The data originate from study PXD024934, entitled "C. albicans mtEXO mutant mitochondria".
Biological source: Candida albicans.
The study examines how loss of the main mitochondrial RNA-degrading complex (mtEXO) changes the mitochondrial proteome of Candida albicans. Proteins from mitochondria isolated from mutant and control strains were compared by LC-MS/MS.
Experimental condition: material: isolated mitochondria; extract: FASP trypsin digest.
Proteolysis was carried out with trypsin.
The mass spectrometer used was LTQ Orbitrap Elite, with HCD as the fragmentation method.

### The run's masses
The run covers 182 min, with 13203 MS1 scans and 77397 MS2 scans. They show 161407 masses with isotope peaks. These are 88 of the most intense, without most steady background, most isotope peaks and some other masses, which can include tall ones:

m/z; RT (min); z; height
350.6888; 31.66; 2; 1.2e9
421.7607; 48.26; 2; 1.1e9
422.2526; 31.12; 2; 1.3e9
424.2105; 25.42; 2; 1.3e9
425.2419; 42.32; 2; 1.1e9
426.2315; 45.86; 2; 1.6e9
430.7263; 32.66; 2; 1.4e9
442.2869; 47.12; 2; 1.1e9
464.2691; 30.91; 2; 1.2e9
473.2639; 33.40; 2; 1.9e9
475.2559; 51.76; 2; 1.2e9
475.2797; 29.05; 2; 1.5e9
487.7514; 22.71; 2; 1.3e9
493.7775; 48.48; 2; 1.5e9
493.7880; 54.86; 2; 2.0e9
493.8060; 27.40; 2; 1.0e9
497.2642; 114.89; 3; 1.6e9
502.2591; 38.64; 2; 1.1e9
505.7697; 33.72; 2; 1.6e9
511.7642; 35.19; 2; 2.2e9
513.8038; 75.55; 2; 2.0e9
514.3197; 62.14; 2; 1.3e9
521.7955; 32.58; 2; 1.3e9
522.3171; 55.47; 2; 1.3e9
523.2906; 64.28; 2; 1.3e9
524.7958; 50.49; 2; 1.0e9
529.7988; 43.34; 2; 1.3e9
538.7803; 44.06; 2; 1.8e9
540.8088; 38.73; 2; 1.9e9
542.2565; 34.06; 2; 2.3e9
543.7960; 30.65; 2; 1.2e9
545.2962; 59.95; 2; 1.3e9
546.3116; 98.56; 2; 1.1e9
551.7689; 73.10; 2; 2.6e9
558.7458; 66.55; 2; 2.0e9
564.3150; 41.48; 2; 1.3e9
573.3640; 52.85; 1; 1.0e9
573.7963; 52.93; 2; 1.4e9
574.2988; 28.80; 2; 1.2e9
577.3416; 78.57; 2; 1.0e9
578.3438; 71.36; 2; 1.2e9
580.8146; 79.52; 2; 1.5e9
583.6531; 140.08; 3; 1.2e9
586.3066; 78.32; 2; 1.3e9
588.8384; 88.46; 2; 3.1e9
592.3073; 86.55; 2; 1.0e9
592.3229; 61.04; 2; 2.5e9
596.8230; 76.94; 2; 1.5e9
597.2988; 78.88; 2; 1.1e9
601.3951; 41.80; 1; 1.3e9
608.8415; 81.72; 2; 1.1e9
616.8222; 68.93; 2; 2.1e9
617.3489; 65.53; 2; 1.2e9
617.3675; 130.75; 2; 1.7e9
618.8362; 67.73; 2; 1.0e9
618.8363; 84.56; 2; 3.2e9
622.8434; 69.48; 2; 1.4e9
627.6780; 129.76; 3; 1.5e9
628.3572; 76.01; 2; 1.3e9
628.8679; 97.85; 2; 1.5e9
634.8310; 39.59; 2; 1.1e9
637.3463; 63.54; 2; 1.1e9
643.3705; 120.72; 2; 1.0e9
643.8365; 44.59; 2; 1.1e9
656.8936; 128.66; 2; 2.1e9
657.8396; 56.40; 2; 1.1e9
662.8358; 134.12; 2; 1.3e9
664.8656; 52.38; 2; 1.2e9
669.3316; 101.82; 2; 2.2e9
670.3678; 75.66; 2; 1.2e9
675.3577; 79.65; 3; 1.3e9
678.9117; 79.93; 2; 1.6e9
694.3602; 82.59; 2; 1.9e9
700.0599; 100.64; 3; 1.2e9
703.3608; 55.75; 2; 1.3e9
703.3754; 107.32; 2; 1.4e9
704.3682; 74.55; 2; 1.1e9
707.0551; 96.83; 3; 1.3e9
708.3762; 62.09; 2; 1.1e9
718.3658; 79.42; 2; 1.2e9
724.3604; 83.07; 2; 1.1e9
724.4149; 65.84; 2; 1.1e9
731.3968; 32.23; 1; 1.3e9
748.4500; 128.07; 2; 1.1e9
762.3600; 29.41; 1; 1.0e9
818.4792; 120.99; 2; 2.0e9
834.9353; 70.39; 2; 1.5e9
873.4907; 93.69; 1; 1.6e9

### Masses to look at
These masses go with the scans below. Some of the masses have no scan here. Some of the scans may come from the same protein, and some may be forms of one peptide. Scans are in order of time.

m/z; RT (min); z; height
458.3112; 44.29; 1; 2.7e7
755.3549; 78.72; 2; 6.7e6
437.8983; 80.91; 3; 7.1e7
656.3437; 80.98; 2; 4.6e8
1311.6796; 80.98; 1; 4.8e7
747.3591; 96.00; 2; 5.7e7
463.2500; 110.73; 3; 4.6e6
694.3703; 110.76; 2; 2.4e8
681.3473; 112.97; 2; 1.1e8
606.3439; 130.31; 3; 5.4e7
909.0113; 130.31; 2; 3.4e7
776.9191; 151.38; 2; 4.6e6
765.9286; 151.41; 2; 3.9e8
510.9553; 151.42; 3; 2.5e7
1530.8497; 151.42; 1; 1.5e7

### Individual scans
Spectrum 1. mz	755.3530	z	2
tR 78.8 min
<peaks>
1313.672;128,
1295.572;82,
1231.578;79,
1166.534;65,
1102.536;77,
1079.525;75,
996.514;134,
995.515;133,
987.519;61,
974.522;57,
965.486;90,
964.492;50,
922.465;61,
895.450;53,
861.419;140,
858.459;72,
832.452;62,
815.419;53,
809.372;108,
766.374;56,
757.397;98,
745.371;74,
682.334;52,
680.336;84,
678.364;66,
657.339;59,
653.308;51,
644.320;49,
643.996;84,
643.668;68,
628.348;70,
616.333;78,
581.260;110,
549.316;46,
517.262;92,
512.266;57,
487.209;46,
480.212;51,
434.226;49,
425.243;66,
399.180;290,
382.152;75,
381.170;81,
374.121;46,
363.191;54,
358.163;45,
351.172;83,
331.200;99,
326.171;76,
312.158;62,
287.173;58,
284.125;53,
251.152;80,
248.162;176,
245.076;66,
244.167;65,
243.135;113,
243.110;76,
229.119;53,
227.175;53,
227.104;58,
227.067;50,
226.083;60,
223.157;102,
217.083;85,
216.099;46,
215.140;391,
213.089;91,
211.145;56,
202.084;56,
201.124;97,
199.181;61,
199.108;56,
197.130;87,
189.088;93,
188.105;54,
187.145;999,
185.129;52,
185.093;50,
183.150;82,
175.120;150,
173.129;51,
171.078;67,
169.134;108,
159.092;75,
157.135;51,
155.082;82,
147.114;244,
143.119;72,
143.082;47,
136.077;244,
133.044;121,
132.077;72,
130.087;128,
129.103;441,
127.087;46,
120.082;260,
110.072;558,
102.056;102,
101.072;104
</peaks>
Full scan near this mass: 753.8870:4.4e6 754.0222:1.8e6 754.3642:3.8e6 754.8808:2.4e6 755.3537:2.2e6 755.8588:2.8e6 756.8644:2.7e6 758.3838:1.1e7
Assigned peaks: 102.056 imm. E; 129.103 y1-H2O; 130.087 y1-NH3; 147.114 y1; 187.145 a2; 197.130 b2-H2O; 215.140 b2; 287.173 y3-CH4SO; 326.171 b3-H2O; 351.172 y3; 358.163 internal LED; 374.121 internal EDE; 480.212 y4; 487.209 internal LEDE; 517.262 y5-CH4SO; 581.260 y5; 616.333 y6-CH4SO; 680.336 y6; 809.372 y7; 858.459 y8-CH4SO; 922.465 y8; 1102.536 y10-CH4SO; 1166.534 y10; 1231.578 y11-CH4SO; 1295.572 y11
Top hit: TLEDELEVTEGM[Oxidation]K [90%]

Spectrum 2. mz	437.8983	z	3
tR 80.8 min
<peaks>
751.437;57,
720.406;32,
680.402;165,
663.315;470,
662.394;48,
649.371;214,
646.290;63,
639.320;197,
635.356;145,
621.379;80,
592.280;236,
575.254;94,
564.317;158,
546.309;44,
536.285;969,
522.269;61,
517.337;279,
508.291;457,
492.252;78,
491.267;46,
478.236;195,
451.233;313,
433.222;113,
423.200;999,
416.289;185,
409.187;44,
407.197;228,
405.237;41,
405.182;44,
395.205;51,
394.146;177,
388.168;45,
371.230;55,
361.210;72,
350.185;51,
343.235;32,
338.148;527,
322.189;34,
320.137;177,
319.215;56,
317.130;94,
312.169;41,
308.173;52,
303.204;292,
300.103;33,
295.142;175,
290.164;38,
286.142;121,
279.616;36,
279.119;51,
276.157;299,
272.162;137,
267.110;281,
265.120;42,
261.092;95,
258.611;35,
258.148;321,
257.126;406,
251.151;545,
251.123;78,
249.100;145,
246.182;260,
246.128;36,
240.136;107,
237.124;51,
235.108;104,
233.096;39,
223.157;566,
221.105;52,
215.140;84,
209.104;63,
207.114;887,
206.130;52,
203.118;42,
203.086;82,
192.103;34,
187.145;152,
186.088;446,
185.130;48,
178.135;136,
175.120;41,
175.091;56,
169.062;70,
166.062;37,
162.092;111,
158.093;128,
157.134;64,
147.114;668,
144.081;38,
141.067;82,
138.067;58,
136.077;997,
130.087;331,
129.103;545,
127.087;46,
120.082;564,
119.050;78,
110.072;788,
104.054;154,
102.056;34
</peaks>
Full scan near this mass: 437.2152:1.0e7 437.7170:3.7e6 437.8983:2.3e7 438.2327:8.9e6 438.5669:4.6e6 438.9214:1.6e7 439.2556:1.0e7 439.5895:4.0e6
Assigned peaks: 102.056 imm. E; 104.054 imm. M; 110.072 imm. H; 129.103 y1-H2O; 130.087 y1-NH3; 147.114 y1; 223.157 a2; 251.151 b2; 257.126 internal ANA; 258.148 y2-H2O; 276.157 y2; 286.142 internal IGD; 290.164 b3-H2O; 308.173 b3; 317.130 internal NAM; 388.168 internal ANAM; 395.205 a4; 407.197 y3; 423.200 b4; 478.236 y4; 508.291 a5; 522.269 y10-H2O 2+; 536.285 b5; 575.254 y5-NH3; 592.280 y5; 646.290 y6-NH3; 649.371 b6; 663.315 y6; 720.406 b7
Top hit: HIGDLLANAMEK [99%]

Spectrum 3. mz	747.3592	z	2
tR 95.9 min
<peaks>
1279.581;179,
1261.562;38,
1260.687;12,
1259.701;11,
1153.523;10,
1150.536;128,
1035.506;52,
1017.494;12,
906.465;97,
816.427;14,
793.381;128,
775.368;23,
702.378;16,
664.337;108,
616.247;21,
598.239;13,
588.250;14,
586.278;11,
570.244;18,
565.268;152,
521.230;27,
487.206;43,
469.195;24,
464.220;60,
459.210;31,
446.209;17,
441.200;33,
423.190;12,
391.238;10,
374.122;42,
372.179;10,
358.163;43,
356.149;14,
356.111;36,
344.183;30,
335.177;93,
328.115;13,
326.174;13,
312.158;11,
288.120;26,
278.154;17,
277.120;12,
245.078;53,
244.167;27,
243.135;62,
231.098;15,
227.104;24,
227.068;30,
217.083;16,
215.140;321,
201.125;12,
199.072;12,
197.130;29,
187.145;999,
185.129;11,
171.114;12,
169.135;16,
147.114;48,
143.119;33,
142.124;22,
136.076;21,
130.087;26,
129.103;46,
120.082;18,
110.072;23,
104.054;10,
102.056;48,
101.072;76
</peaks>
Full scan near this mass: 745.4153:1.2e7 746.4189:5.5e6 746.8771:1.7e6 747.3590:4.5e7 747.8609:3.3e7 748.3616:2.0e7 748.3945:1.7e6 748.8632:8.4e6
Relative to scan 1, this peptide measures about 15.99 Da lighter. Recurring here: scan 1's b2 and y1. Shifted by that mass: scan 1's y3 to 335.177, y4 to 464.220, y5 to 565.268, y6 to 664.337, y7 to 793.381.
Assigned peaks: 102.056 imm. E; 104.054 imm. M; 129.103 y1-H2O; 130.087 y1-NH3; 147.114 y1; 187.145 a2; 197.130 b2-H2O; 201.125 internal VT; 215.140 b2; 217.083 internal ED-CO; 227.068 internal ED-H2O; 231.098 internal TE; 243.135 internal LE; 245.078 internal ED; 278.154 y2; 288.120 internal TEG; 326.174 b3-H2O; 335.177 y3; 344.183 b3; 356.111 internal EDE-H2O; 358.163 internal LED; 372.179 internal ELE; 374.122 internal EDE; 441.200 b4-H2O; 446.209 y4-H2O; 459.210 b4; 464.220 y4; 487.206 internal LEDE; 565.268 y5; 570.244 b5-H2O; 588.250 b5; 664.337 y6; 775.368 y7-H2O; 793.381 y7; 906.465 y8; 1017.494 y9-H2O; 1035.506 y9; 1150.536 y10; 1261.562 y11-H2O; 1279.581 y11
Top hit: TLEDELEVTEGMK [99%]

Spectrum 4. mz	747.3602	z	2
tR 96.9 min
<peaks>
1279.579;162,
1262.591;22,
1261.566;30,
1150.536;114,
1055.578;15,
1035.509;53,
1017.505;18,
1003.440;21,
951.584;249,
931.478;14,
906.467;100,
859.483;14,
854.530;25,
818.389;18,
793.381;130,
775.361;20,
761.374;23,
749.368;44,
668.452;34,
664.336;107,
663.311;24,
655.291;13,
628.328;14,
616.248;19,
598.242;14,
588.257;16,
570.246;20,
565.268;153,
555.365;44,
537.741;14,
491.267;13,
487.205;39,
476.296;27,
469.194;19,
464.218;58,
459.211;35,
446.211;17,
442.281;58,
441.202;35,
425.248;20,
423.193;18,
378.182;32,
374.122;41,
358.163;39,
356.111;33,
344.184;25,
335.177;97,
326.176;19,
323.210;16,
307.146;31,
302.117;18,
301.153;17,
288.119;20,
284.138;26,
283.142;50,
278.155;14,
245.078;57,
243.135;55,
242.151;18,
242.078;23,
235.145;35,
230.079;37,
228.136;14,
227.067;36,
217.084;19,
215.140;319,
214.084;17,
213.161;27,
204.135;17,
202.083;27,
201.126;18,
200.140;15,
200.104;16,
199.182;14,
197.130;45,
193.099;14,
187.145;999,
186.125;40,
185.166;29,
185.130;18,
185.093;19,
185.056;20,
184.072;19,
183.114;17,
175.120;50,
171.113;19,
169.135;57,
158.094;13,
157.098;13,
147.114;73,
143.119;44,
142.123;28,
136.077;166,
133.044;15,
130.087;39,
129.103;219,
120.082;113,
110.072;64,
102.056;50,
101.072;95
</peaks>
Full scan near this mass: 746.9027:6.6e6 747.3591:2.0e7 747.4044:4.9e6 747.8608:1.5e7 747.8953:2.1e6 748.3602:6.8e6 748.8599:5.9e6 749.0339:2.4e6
The same precursor as scan 3. Recurring here: that scan's y4, y5, y6, y7, y8, y9, y10 and y11.
Assigned peaks: 102.056 imm. E; 129.103 y1-H2O; 130.087 y1-NH3; 147.114 y1; 183.114 internal VT-H2O; 187.145 a2; 197.130 b2-H2O; 201.126 internal VT; 215.140 b2; 217.084 internal ED-CO; 227.067 internal ED-H2O; 243.135 internal LE; 245.078 internal ED; 278.155 y2; 288.119 internal TEG; 326.176 b3-H2O; 335.177 y3; 344.184 b3; 356.111 internal EDE-H2O; 358.163 internal LED; 374.122 internal EDE; 441.202 b4-H2O; 446.211 y4-H2O; 459.211 b4; 464.218 y4; 487.205 internal LEDE; 565.268 y5; 570.246 b5-H2O; 588.257 b5; 664.336 y6; 793.381 y7; 906.467 y8; 1017.505 y9-H2O; 1035.509 y9; 1150.536 y10; 1261.566 y11-H2O; 1279.579 y11
Top hit: TLEDELEVTEGMK [99%]

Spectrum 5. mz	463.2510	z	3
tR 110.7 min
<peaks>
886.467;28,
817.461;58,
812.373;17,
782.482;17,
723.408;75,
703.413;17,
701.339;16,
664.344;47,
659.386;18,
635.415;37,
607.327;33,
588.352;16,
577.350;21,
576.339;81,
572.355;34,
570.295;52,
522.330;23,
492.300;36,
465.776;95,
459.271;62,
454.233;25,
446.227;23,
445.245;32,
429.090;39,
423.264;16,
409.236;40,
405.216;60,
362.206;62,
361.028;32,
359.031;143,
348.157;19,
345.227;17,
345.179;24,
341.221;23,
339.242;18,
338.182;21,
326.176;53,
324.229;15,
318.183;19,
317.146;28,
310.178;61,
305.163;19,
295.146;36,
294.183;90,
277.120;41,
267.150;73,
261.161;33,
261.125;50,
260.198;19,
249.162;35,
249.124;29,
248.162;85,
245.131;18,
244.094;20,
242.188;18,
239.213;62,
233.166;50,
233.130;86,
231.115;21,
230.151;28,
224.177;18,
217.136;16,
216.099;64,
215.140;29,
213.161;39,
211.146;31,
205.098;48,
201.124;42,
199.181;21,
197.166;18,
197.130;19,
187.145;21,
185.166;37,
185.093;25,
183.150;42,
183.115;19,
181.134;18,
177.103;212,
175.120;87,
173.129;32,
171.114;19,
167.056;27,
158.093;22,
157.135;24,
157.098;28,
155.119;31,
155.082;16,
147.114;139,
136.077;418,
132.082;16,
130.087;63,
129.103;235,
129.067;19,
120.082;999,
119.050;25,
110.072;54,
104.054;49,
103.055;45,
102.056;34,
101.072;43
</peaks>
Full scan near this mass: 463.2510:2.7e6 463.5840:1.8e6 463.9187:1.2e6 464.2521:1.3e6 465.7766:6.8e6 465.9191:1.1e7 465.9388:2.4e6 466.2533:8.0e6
Assigned peaks: 120.082 imm. F; 129.103 y1-H2O; 130.087 y1-NH3; 136.077 imm. Y; 147.114 y1; 157.098 internal SP-CO; 173.129 internal IS-CO; 177.103 a2; 183.115 internal IS-H2O; 185.093 internal SP; 187.145 internal IT-CO; 197.130 internal IT-H2O; 201.124 internal IS; 205.098 b2; 215.140 internal IT; 216.099 internal TN; 230.151 y2-H2O; 233.130 internal PY-CO; 233.166 internal FI-CO; 248.162 y2; 261.125 internal PY; 261.161 internal FI; 317.146 internal TNT; 318.183 b3; 345.179 y3-NH3; 348.157 internal SPY; 362.206 y3; 405.216 b4; 445.245 y4-H2O; 446.227 y4-NH3; 576.339 y5; 723.408 y6; 886.467 y7
Top hit: GFISPYFITNTK [99%]

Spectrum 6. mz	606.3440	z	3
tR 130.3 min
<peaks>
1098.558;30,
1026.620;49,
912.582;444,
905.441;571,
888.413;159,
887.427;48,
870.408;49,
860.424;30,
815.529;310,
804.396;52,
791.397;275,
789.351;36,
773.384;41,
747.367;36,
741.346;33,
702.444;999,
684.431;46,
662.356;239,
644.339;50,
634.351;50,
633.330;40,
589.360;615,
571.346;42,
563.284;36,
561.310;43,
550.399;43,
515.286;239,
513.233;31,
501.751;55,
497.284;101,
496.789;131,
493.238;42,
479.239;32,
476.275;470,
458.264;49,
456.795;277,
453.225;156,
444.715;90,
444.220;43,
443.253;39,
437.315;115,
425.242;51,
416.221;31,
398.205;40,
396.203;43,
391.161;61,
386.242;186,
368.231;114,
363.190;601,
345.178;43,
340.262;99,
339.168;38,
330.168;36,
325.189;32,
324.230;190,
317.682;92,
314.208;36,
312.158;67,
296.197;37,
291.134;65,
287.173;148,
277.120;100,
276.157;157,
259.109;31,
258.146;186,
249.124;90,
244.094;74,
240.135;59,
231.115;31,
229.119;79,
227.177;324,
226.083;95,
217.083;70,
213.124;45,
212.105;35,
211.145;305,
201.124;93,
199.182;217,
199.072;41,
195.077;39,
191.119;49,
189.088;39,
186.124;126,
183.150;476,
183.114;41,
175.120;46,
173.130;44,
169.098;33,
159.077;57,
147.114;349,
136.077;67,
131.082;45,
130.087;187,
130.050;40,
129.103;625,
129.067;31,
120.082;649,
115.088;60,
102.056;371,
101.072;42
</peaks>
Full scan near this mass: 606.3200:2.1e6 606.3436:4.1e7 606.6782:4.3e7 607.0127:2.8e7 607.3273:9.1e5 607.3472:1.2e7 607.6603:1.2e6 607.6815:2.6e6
Assigned peaks: 102.056 imm. E; 120.082 imm. F; 129.103 y1-H2O; 130.087 y1-NH3; 131.082 a2; 147.114 y1; 159.077 b2; 173.130 internal LS-CO; 183.114 internal LS-H2O; 183.150 internal PL-CO; 186.124 internal GK; 189.088 internal SE-CO; 199.072 internal SE-H2O; 199.182 internal LI-CO; 201.124 internal LS; 211.145 internal PL; 212.105 internal NP; 217.083 internal SE; 226.083 internal EN-H2O; 227.177 internal LI; 229.119 internal VE; 244.094 internal EN; 249.124 internal EF-CO; 258.146 b5 2+; 259.109 internal EF-H2O; 276.157 y2; 277.120 internal EF; 287.173 b3; 296.197 internal LLS-H2O; 312.158 internal LSE-H2O; 314.208 internal LLS; 324.230 internal PLI; 325.189 internal NPL; 330.168 internal LSE; 340.262 internal LIL; 345.178 y3-H2O; 363.190 y3; 368.231 b4-H2O; 386.242 b4; 391.161 internal FEN; 396.203 b7 2+; 437.315 internal PLIL; 443.253 internal LLSE; 444.220 b8-H2O 2+; 444.715 b8-NH3 2+; 453.225 b8 2+; 456.795 y8 2+; 458.264 y4-H2O; 476.275 y4; 493.238 b9-NH3 2+; 501.751 b9 2+; 515.286 b5; 550.399 internal PLILL; 571.346 y5-H2O; 589.360 y5; 644.339 b6-H2O; 662.356 b6; 684.431 y6-H2O; 702.444 y6; 773.384 b7-H2O; 791.397 b7; 815.529 y7; 887.427 b8-H2O; 888.413 b8-NH3; 905.441 b8; 912.582 y8; 1026.620 y9; 1098.558 b10-NH3
Top hit: TGKVEFENPLILLSEK [99%]

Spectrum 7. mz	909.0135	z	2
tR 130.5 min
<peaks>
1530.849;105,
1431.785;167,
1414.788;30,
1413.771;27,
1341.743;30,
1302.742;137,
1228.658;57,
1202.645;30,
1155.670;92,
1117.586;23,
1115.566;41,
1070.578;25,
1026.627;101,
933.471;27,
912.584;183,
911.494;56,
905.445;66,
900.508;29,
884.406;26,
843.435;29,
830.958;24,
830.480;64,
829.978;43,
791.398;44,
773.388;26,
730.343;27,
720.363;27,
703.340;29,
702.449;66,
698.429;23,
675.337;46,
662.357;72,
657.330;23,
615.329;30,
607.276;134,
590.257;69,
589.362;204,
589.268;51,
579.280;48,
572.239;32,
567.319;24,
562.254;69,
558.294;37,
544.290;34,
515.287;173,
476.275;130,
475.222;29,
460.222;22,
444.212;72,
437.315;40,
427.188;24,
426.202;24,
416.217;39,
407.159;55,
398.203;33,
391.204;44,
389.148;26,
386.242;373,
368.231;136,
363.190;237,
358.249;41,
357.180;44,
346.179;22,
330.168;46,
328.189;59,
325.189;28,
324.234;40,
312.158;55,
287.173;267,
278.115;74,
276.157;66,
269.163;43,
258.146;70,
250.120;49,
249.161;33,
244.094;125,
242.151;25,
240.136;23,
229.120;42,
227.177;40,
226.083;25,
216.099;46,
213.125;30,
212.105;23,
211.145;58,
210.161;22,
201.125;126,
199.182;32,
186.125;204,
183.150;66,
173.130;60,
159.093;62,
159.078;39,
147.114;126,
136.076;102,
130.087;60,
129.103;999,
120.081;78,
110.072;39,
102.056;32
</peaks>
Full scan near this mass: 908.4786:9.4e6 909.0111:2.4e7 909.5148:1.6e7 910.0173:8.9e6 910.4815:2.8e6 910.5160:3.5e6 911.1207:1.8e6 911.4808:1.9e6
The same neutral mass as scan 6, in a different charge state and at about the same time. The peaks in common include that scan's y1, y2, y3, y4, y5, y6, y8 and y9.
Assigned peaks: 102.056 imm. E; 120.081 imm. F; 129.103 y1-H2O; 130.087 y1-NH3; 147.114 y1; 159.078 b2; 173.130 internal LS-CO; 183.150 internal PL-CO; 186.125 internal GK; 199.182 internal LI-CO; 201.125 internal LS; 211.145 internal PL; 212.105 internal NP; 216.099 internal EN-CO; 226.083 internal EN-H2O; 227.177 internal LI; 229.120 internal VE; 244.094 internal EN; 258.146 y2-H2O; 269.163 b3-H2O; 276.157 y2; 287.173 b3; 312.158 internal LSE-H2O; 325.189 internal NPL; 330.168 internal LSE; 358.249 a4; 363.190 y3; 368.231 b4-H2O; 386.242 b4; 437.315 internal PLIL; 476.275 y4; 515.287 b5; 558.294 b10 2+; 589.362 y5; 662.357 b6; 702.449 y6; 773.388 b7-H2O; 791.398 b7; 829.978 y14 2+; 830.480 y14 2+ iso1; 900.508 precursor-NH3 2+; 905.445 b8; 912.584 y8; 1026.627 y9; 1155.670 y10; 1228.658 b11; 1302.742 y11; 1341.743 b12; 1413.771 y12-H2O; 1431.785 y12; 1530.849 y13
Top hit: TGKVEFENPLILLSEK [99%]

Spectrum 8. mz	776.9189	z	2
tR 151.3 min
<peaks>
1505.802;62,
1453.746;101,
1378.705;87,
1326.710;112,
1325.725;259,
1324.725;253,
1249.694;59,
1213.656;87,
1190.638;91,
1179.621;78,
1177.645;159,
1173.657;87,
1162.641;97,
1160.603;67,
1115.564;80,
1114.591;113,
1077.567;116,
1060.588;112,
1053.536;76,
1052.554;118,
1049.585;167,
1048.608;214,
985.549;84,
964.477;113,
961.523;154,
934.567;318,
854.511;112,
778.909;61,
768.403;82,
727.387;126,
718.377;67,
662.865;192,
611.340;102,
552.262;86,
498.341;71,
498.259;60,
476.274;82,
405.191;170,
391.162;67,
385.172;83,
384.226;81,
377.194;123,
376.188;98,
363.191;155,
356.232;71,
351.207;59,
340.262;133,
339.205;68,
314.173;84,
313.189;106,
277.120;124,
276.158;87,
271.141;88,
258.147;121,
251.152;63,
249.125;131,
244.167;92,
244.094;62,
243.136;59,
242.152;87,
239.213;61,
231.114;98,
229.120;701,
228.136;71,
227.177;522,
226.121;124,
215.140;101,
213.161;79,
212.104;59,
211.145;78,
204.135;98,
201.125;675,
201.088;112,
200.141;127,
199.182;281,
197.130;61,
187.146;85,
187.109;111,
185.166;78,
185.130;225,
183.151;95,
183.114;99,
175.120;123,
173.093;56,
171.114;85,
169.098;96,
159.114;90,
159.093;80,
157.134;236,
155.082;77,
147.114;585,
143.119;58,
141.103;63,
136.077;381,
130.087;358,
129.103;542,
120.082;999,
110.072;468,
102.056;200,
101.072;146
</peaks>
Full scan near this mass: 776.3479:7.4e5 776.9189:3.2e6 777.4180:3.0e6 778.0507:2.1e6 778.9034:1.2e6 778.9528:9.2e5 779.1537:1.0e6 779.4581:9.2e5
Assigned peaks: no assignments
Top hit: unassigned

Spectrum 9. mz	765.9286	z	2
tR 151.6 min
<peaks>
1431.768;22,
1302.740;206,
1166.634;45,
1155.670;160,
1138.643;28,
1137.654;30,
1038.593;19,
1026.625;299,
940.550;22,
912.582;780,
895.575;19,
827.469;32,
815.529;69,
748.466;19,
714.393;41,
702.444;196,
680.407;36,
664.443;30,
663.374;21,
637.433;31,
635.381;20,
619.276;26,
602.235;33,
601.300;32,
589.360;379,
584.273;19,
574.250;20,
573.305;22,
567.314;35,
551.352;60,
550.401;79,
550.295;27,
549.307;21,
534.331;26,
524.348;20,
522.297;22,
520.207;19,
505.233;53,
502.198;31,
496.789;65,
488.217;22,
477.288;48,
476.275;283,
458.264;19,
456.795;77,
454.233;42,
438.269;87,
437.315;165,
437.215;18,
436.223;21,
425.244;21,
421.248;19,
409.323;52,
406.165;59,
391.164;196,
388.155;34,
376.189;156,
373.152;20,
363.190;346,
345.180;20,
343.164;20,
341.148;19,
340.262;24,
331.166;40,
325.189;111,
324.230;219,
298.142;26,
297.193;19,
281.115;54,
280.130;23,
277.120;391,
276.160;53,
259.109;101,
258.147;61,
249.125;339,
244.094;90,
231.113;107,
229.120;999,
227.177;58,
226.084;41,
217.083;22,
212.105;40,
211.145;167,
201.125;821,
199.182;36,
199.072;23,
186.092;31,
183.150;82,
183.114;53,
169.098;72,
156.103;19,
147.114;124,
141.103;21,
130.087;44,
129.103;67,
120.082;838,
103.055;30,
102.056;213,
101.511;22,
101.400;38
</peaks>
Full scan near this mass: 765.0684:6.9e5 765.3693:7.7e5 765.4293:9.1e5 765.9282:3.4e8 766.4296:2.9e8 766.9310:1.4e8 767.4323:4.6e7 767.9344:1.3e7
Relative to scan 6, this peptide measures about 286.17 Da lighter. Recurring here: that scan's y3, y4, y5, y6, y7, y8, y8 2+ and y9. Moved by the same mass: that scan's b5 to 229.120 (b2 here), b6 to 376.189 (b3 here), b7 to 505.233 (b4 here), b8 to 619.276 (b5 here).
Assigned peaks: 102.056 imm. E; 120.082 imm. F; 129.103 y1-H2O; 130.087 y1-NH3; 147.114 y1; 183.150 internal PL-CO; 199.072 internal SE-H2O; 199.182 internal LI-CO; 201.125 a2; 211.145 internal PL; 212.105 internal NP; 217.083 internal SE; 226.084 internal EN-H2O; 227.177 internal LI; 229.120 b2; 244.094 internal EN; 249.125 internal EF-CO; 258.147 y2-H2O; 259.109 internal EF-H2O; 276.160 y2; 277.120 internal EF; 324.230 internal PLI; 325.189 internal NPL; 340.262 internal LIL; 341.148 internal ENP; 345.180 y3-H2O; 363.190 y3; 373.152 internal FEN-H2O; 376.189 b3; 388.155 internal EFE-H2O; 391.164 internal FEN; 406.165 internal EFE; 437.315 internal PLIL; 454.233 internal ENPL; 456.795 y8 2+; 458.264 y4-H2O; 476.275 y4; 488.217 internal FENP; 505.233 b4; 520.207 internal EFEN; 550.401 internal PLILL; 589.360 y5; 619.276 b5; 637.433 internal PLILLS; 702.444 y6; 815.529 y7; 912.582 y8; 1026.625 y9; 1137.654 y10-H2O; 1138.643 y10-NH3; 1155.670 y10; 1302.740 y11
Top hit: VEFENPLILLSEK [99%]

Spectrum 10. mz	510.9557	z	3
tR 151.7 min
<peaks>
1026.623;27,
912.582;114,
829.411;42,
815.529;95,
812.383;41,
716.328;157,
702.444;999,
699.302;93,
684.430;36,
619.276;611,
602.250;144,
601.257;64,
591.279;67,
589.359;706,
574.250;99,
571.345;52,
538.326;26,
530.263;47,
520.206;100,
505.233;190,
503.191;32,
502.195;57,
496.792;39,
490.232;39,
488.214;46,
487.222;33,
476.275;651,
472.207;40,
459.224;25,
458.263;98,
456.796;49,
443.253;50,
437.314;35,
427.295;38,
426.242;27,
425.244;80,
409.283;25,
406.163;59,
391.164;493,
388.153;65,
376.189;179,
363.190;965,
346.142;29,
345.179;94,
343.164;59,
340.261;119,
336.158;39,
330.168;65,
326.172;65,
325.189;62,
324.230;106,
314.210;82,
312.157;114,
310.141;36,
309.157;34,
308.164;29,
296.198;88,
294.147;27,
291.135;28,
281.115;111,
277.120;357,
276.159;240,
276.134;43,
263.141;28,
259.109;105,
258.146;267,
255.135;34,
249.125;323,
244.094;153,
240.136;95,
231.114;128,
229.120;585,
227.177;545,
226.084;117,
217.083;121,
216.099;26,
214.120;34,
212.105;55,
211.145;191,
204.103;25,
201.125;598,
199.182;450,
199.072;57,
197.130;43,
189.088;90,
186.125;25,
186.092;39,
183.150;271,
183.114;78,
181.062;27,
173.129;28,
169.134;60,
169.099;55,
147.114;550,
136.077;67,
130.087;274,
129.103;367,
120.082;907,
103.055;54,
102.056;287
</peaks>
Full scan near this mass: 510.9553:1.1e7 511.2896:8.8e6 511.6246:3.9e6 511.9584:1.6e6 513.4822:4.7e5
The same neutral mass as scan 9, at another charge and at about the same time. The peaks in common include scan 9's y3, y4, y5, y6, y7, y8, y8 2+ and y9.
Assigned peaks: 102.056 imm. E; 120.082 imm. F; 129.103 y1-H2O; 130.087 y1-NH3; 147.114 y1; 183.150 internal PL-CO; 189.088 internal SE-CO; 199.072 internal SE-H2O; 199.182 internal LI-CO; 201.125 a2; 211.145 internal PL; 212.105 internal NP; 216.099 internal EN-CO; 217.083 internal SE; 226.084 internal EN-H2O; 227.177 internal LI; 229.120 b2; 244.094 internal EN; 249.125 internal EF-CO; 258.146 y2-H2O; 259.109 internal EF-H2O; 276.159 y2; 277.120 internal EF; 296.198 internal LLS-H2O; 312.157 internal LSE-H2O; 314.210 internal LLS; 324.230 internal PLI; 325.189 internal NPL; 330.168 internal LSE; 340.261 internal LIL; 345.179 y3-H2O; 363.190 y3; 376.189 b3; 388.153 internal EFE-H2O; 391.164 internal FEN; 406.163 internal EFE; 427.295 internal ILLS; 437.314 internal PLIL; 443.253 internal LLSE; 456.796 y8 2+; 458.263 y4-H2O; 476.275 y4; 487.222 b4-H2O; 488.214 internal FENP; 505.233 b4; 520.206 internal EFEN; 571.345 y5-H2O; 589.359 y5; 591.279 a5; 602.250 b5-NH3; 619.276 b5; 684.430 y6-H2O; 699.302 b6-NH3; 702.444 y6; 716.328 b6; 812.383 b7-NH3; 815.529 y7; 829.411 b7; 912.582 y8; 1026.623 y9
Top hit: VEFENPLILLSEK [99%]

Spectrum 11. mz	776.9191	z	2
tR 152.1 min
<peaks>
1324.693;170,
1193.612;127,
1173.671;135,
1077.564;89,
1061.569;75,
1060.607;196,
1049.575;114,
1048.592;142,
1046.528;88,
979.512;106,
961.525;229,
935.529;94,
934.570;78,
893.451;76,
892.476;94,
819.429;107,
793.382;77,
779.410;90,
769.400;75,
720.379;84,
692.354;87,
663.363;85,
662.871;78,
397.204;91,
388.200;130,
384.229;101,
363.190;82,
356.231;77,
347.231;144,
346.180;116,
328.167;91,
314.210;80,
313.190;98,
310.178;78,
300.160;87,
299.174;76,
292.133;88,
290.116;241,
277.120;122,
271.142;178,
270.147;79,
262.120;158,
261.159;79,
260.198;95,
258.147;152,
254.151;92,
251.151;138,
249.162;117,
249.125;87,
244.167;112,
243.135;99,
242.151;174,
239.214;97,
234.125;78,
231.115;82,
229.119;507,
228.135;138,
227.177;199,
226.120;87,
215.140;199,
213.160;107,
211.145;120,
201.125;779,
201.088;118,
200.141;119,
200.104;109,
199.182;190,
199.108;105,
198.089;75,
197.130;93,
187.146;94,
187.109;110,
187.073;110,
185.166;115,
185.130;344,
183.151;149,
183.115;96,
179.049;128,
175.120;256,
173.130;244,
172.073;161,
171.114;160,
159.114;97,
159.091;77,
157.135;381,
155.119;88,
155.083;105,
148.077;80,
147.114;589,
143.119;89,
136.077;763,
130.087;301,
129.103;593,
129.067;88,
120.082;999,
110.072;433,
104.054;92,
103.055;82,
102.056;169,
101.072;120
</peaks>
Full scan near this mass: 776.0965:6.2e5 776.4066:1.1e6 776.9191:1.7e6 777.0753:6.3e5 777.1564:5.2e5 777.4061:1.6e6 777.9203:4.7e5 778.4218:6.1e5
Assigned peaks: no assignments
Top hit: no confident match

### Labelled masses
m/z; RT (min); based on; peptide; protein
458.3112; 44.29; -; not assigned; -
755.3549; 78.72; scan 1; TLEDELEVTEGM[Oxidation]K; HSP60
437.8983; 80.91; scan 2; HIGDLLANAMEK; HSP60
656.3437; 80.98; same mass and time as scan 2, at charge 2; HIGDLLANAMEK; HSP60
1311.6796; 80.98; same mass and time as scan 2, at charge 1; HIGDLLANAMEK; HSP60
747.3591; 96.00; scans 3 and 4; TLEDELEVTEGMK; HSP60
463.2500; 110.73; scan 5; GFISPYFITNTK; HSP60
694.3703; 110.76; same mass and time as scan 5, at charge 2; GFISPYFITNTK; HSP60
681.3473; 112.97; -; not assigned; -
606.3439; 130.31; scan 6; TGKVEFENPLILLSEK; HSP60
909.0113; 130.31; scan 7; TGKVEFENPLILLSEK; HSP60
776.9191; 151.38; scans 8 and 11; not assigned; -
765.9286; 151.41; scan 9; VEFENPLILLSEK; HSP60
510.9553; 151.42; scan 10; VEFENPLILLSEK; HSP60
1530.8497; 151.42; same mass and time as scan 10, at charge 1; VEFENPLILLSEK; HSP60

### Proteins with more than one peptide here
- Scans 1, 2, 3, 4, 5, 6, 7, 9 and 10: 5 peptides of Heat shock protein 60, mitochondrial (HSP60, O74261). These scans cover residues 173-184, 198-210 and 214-241 of its 566 residues.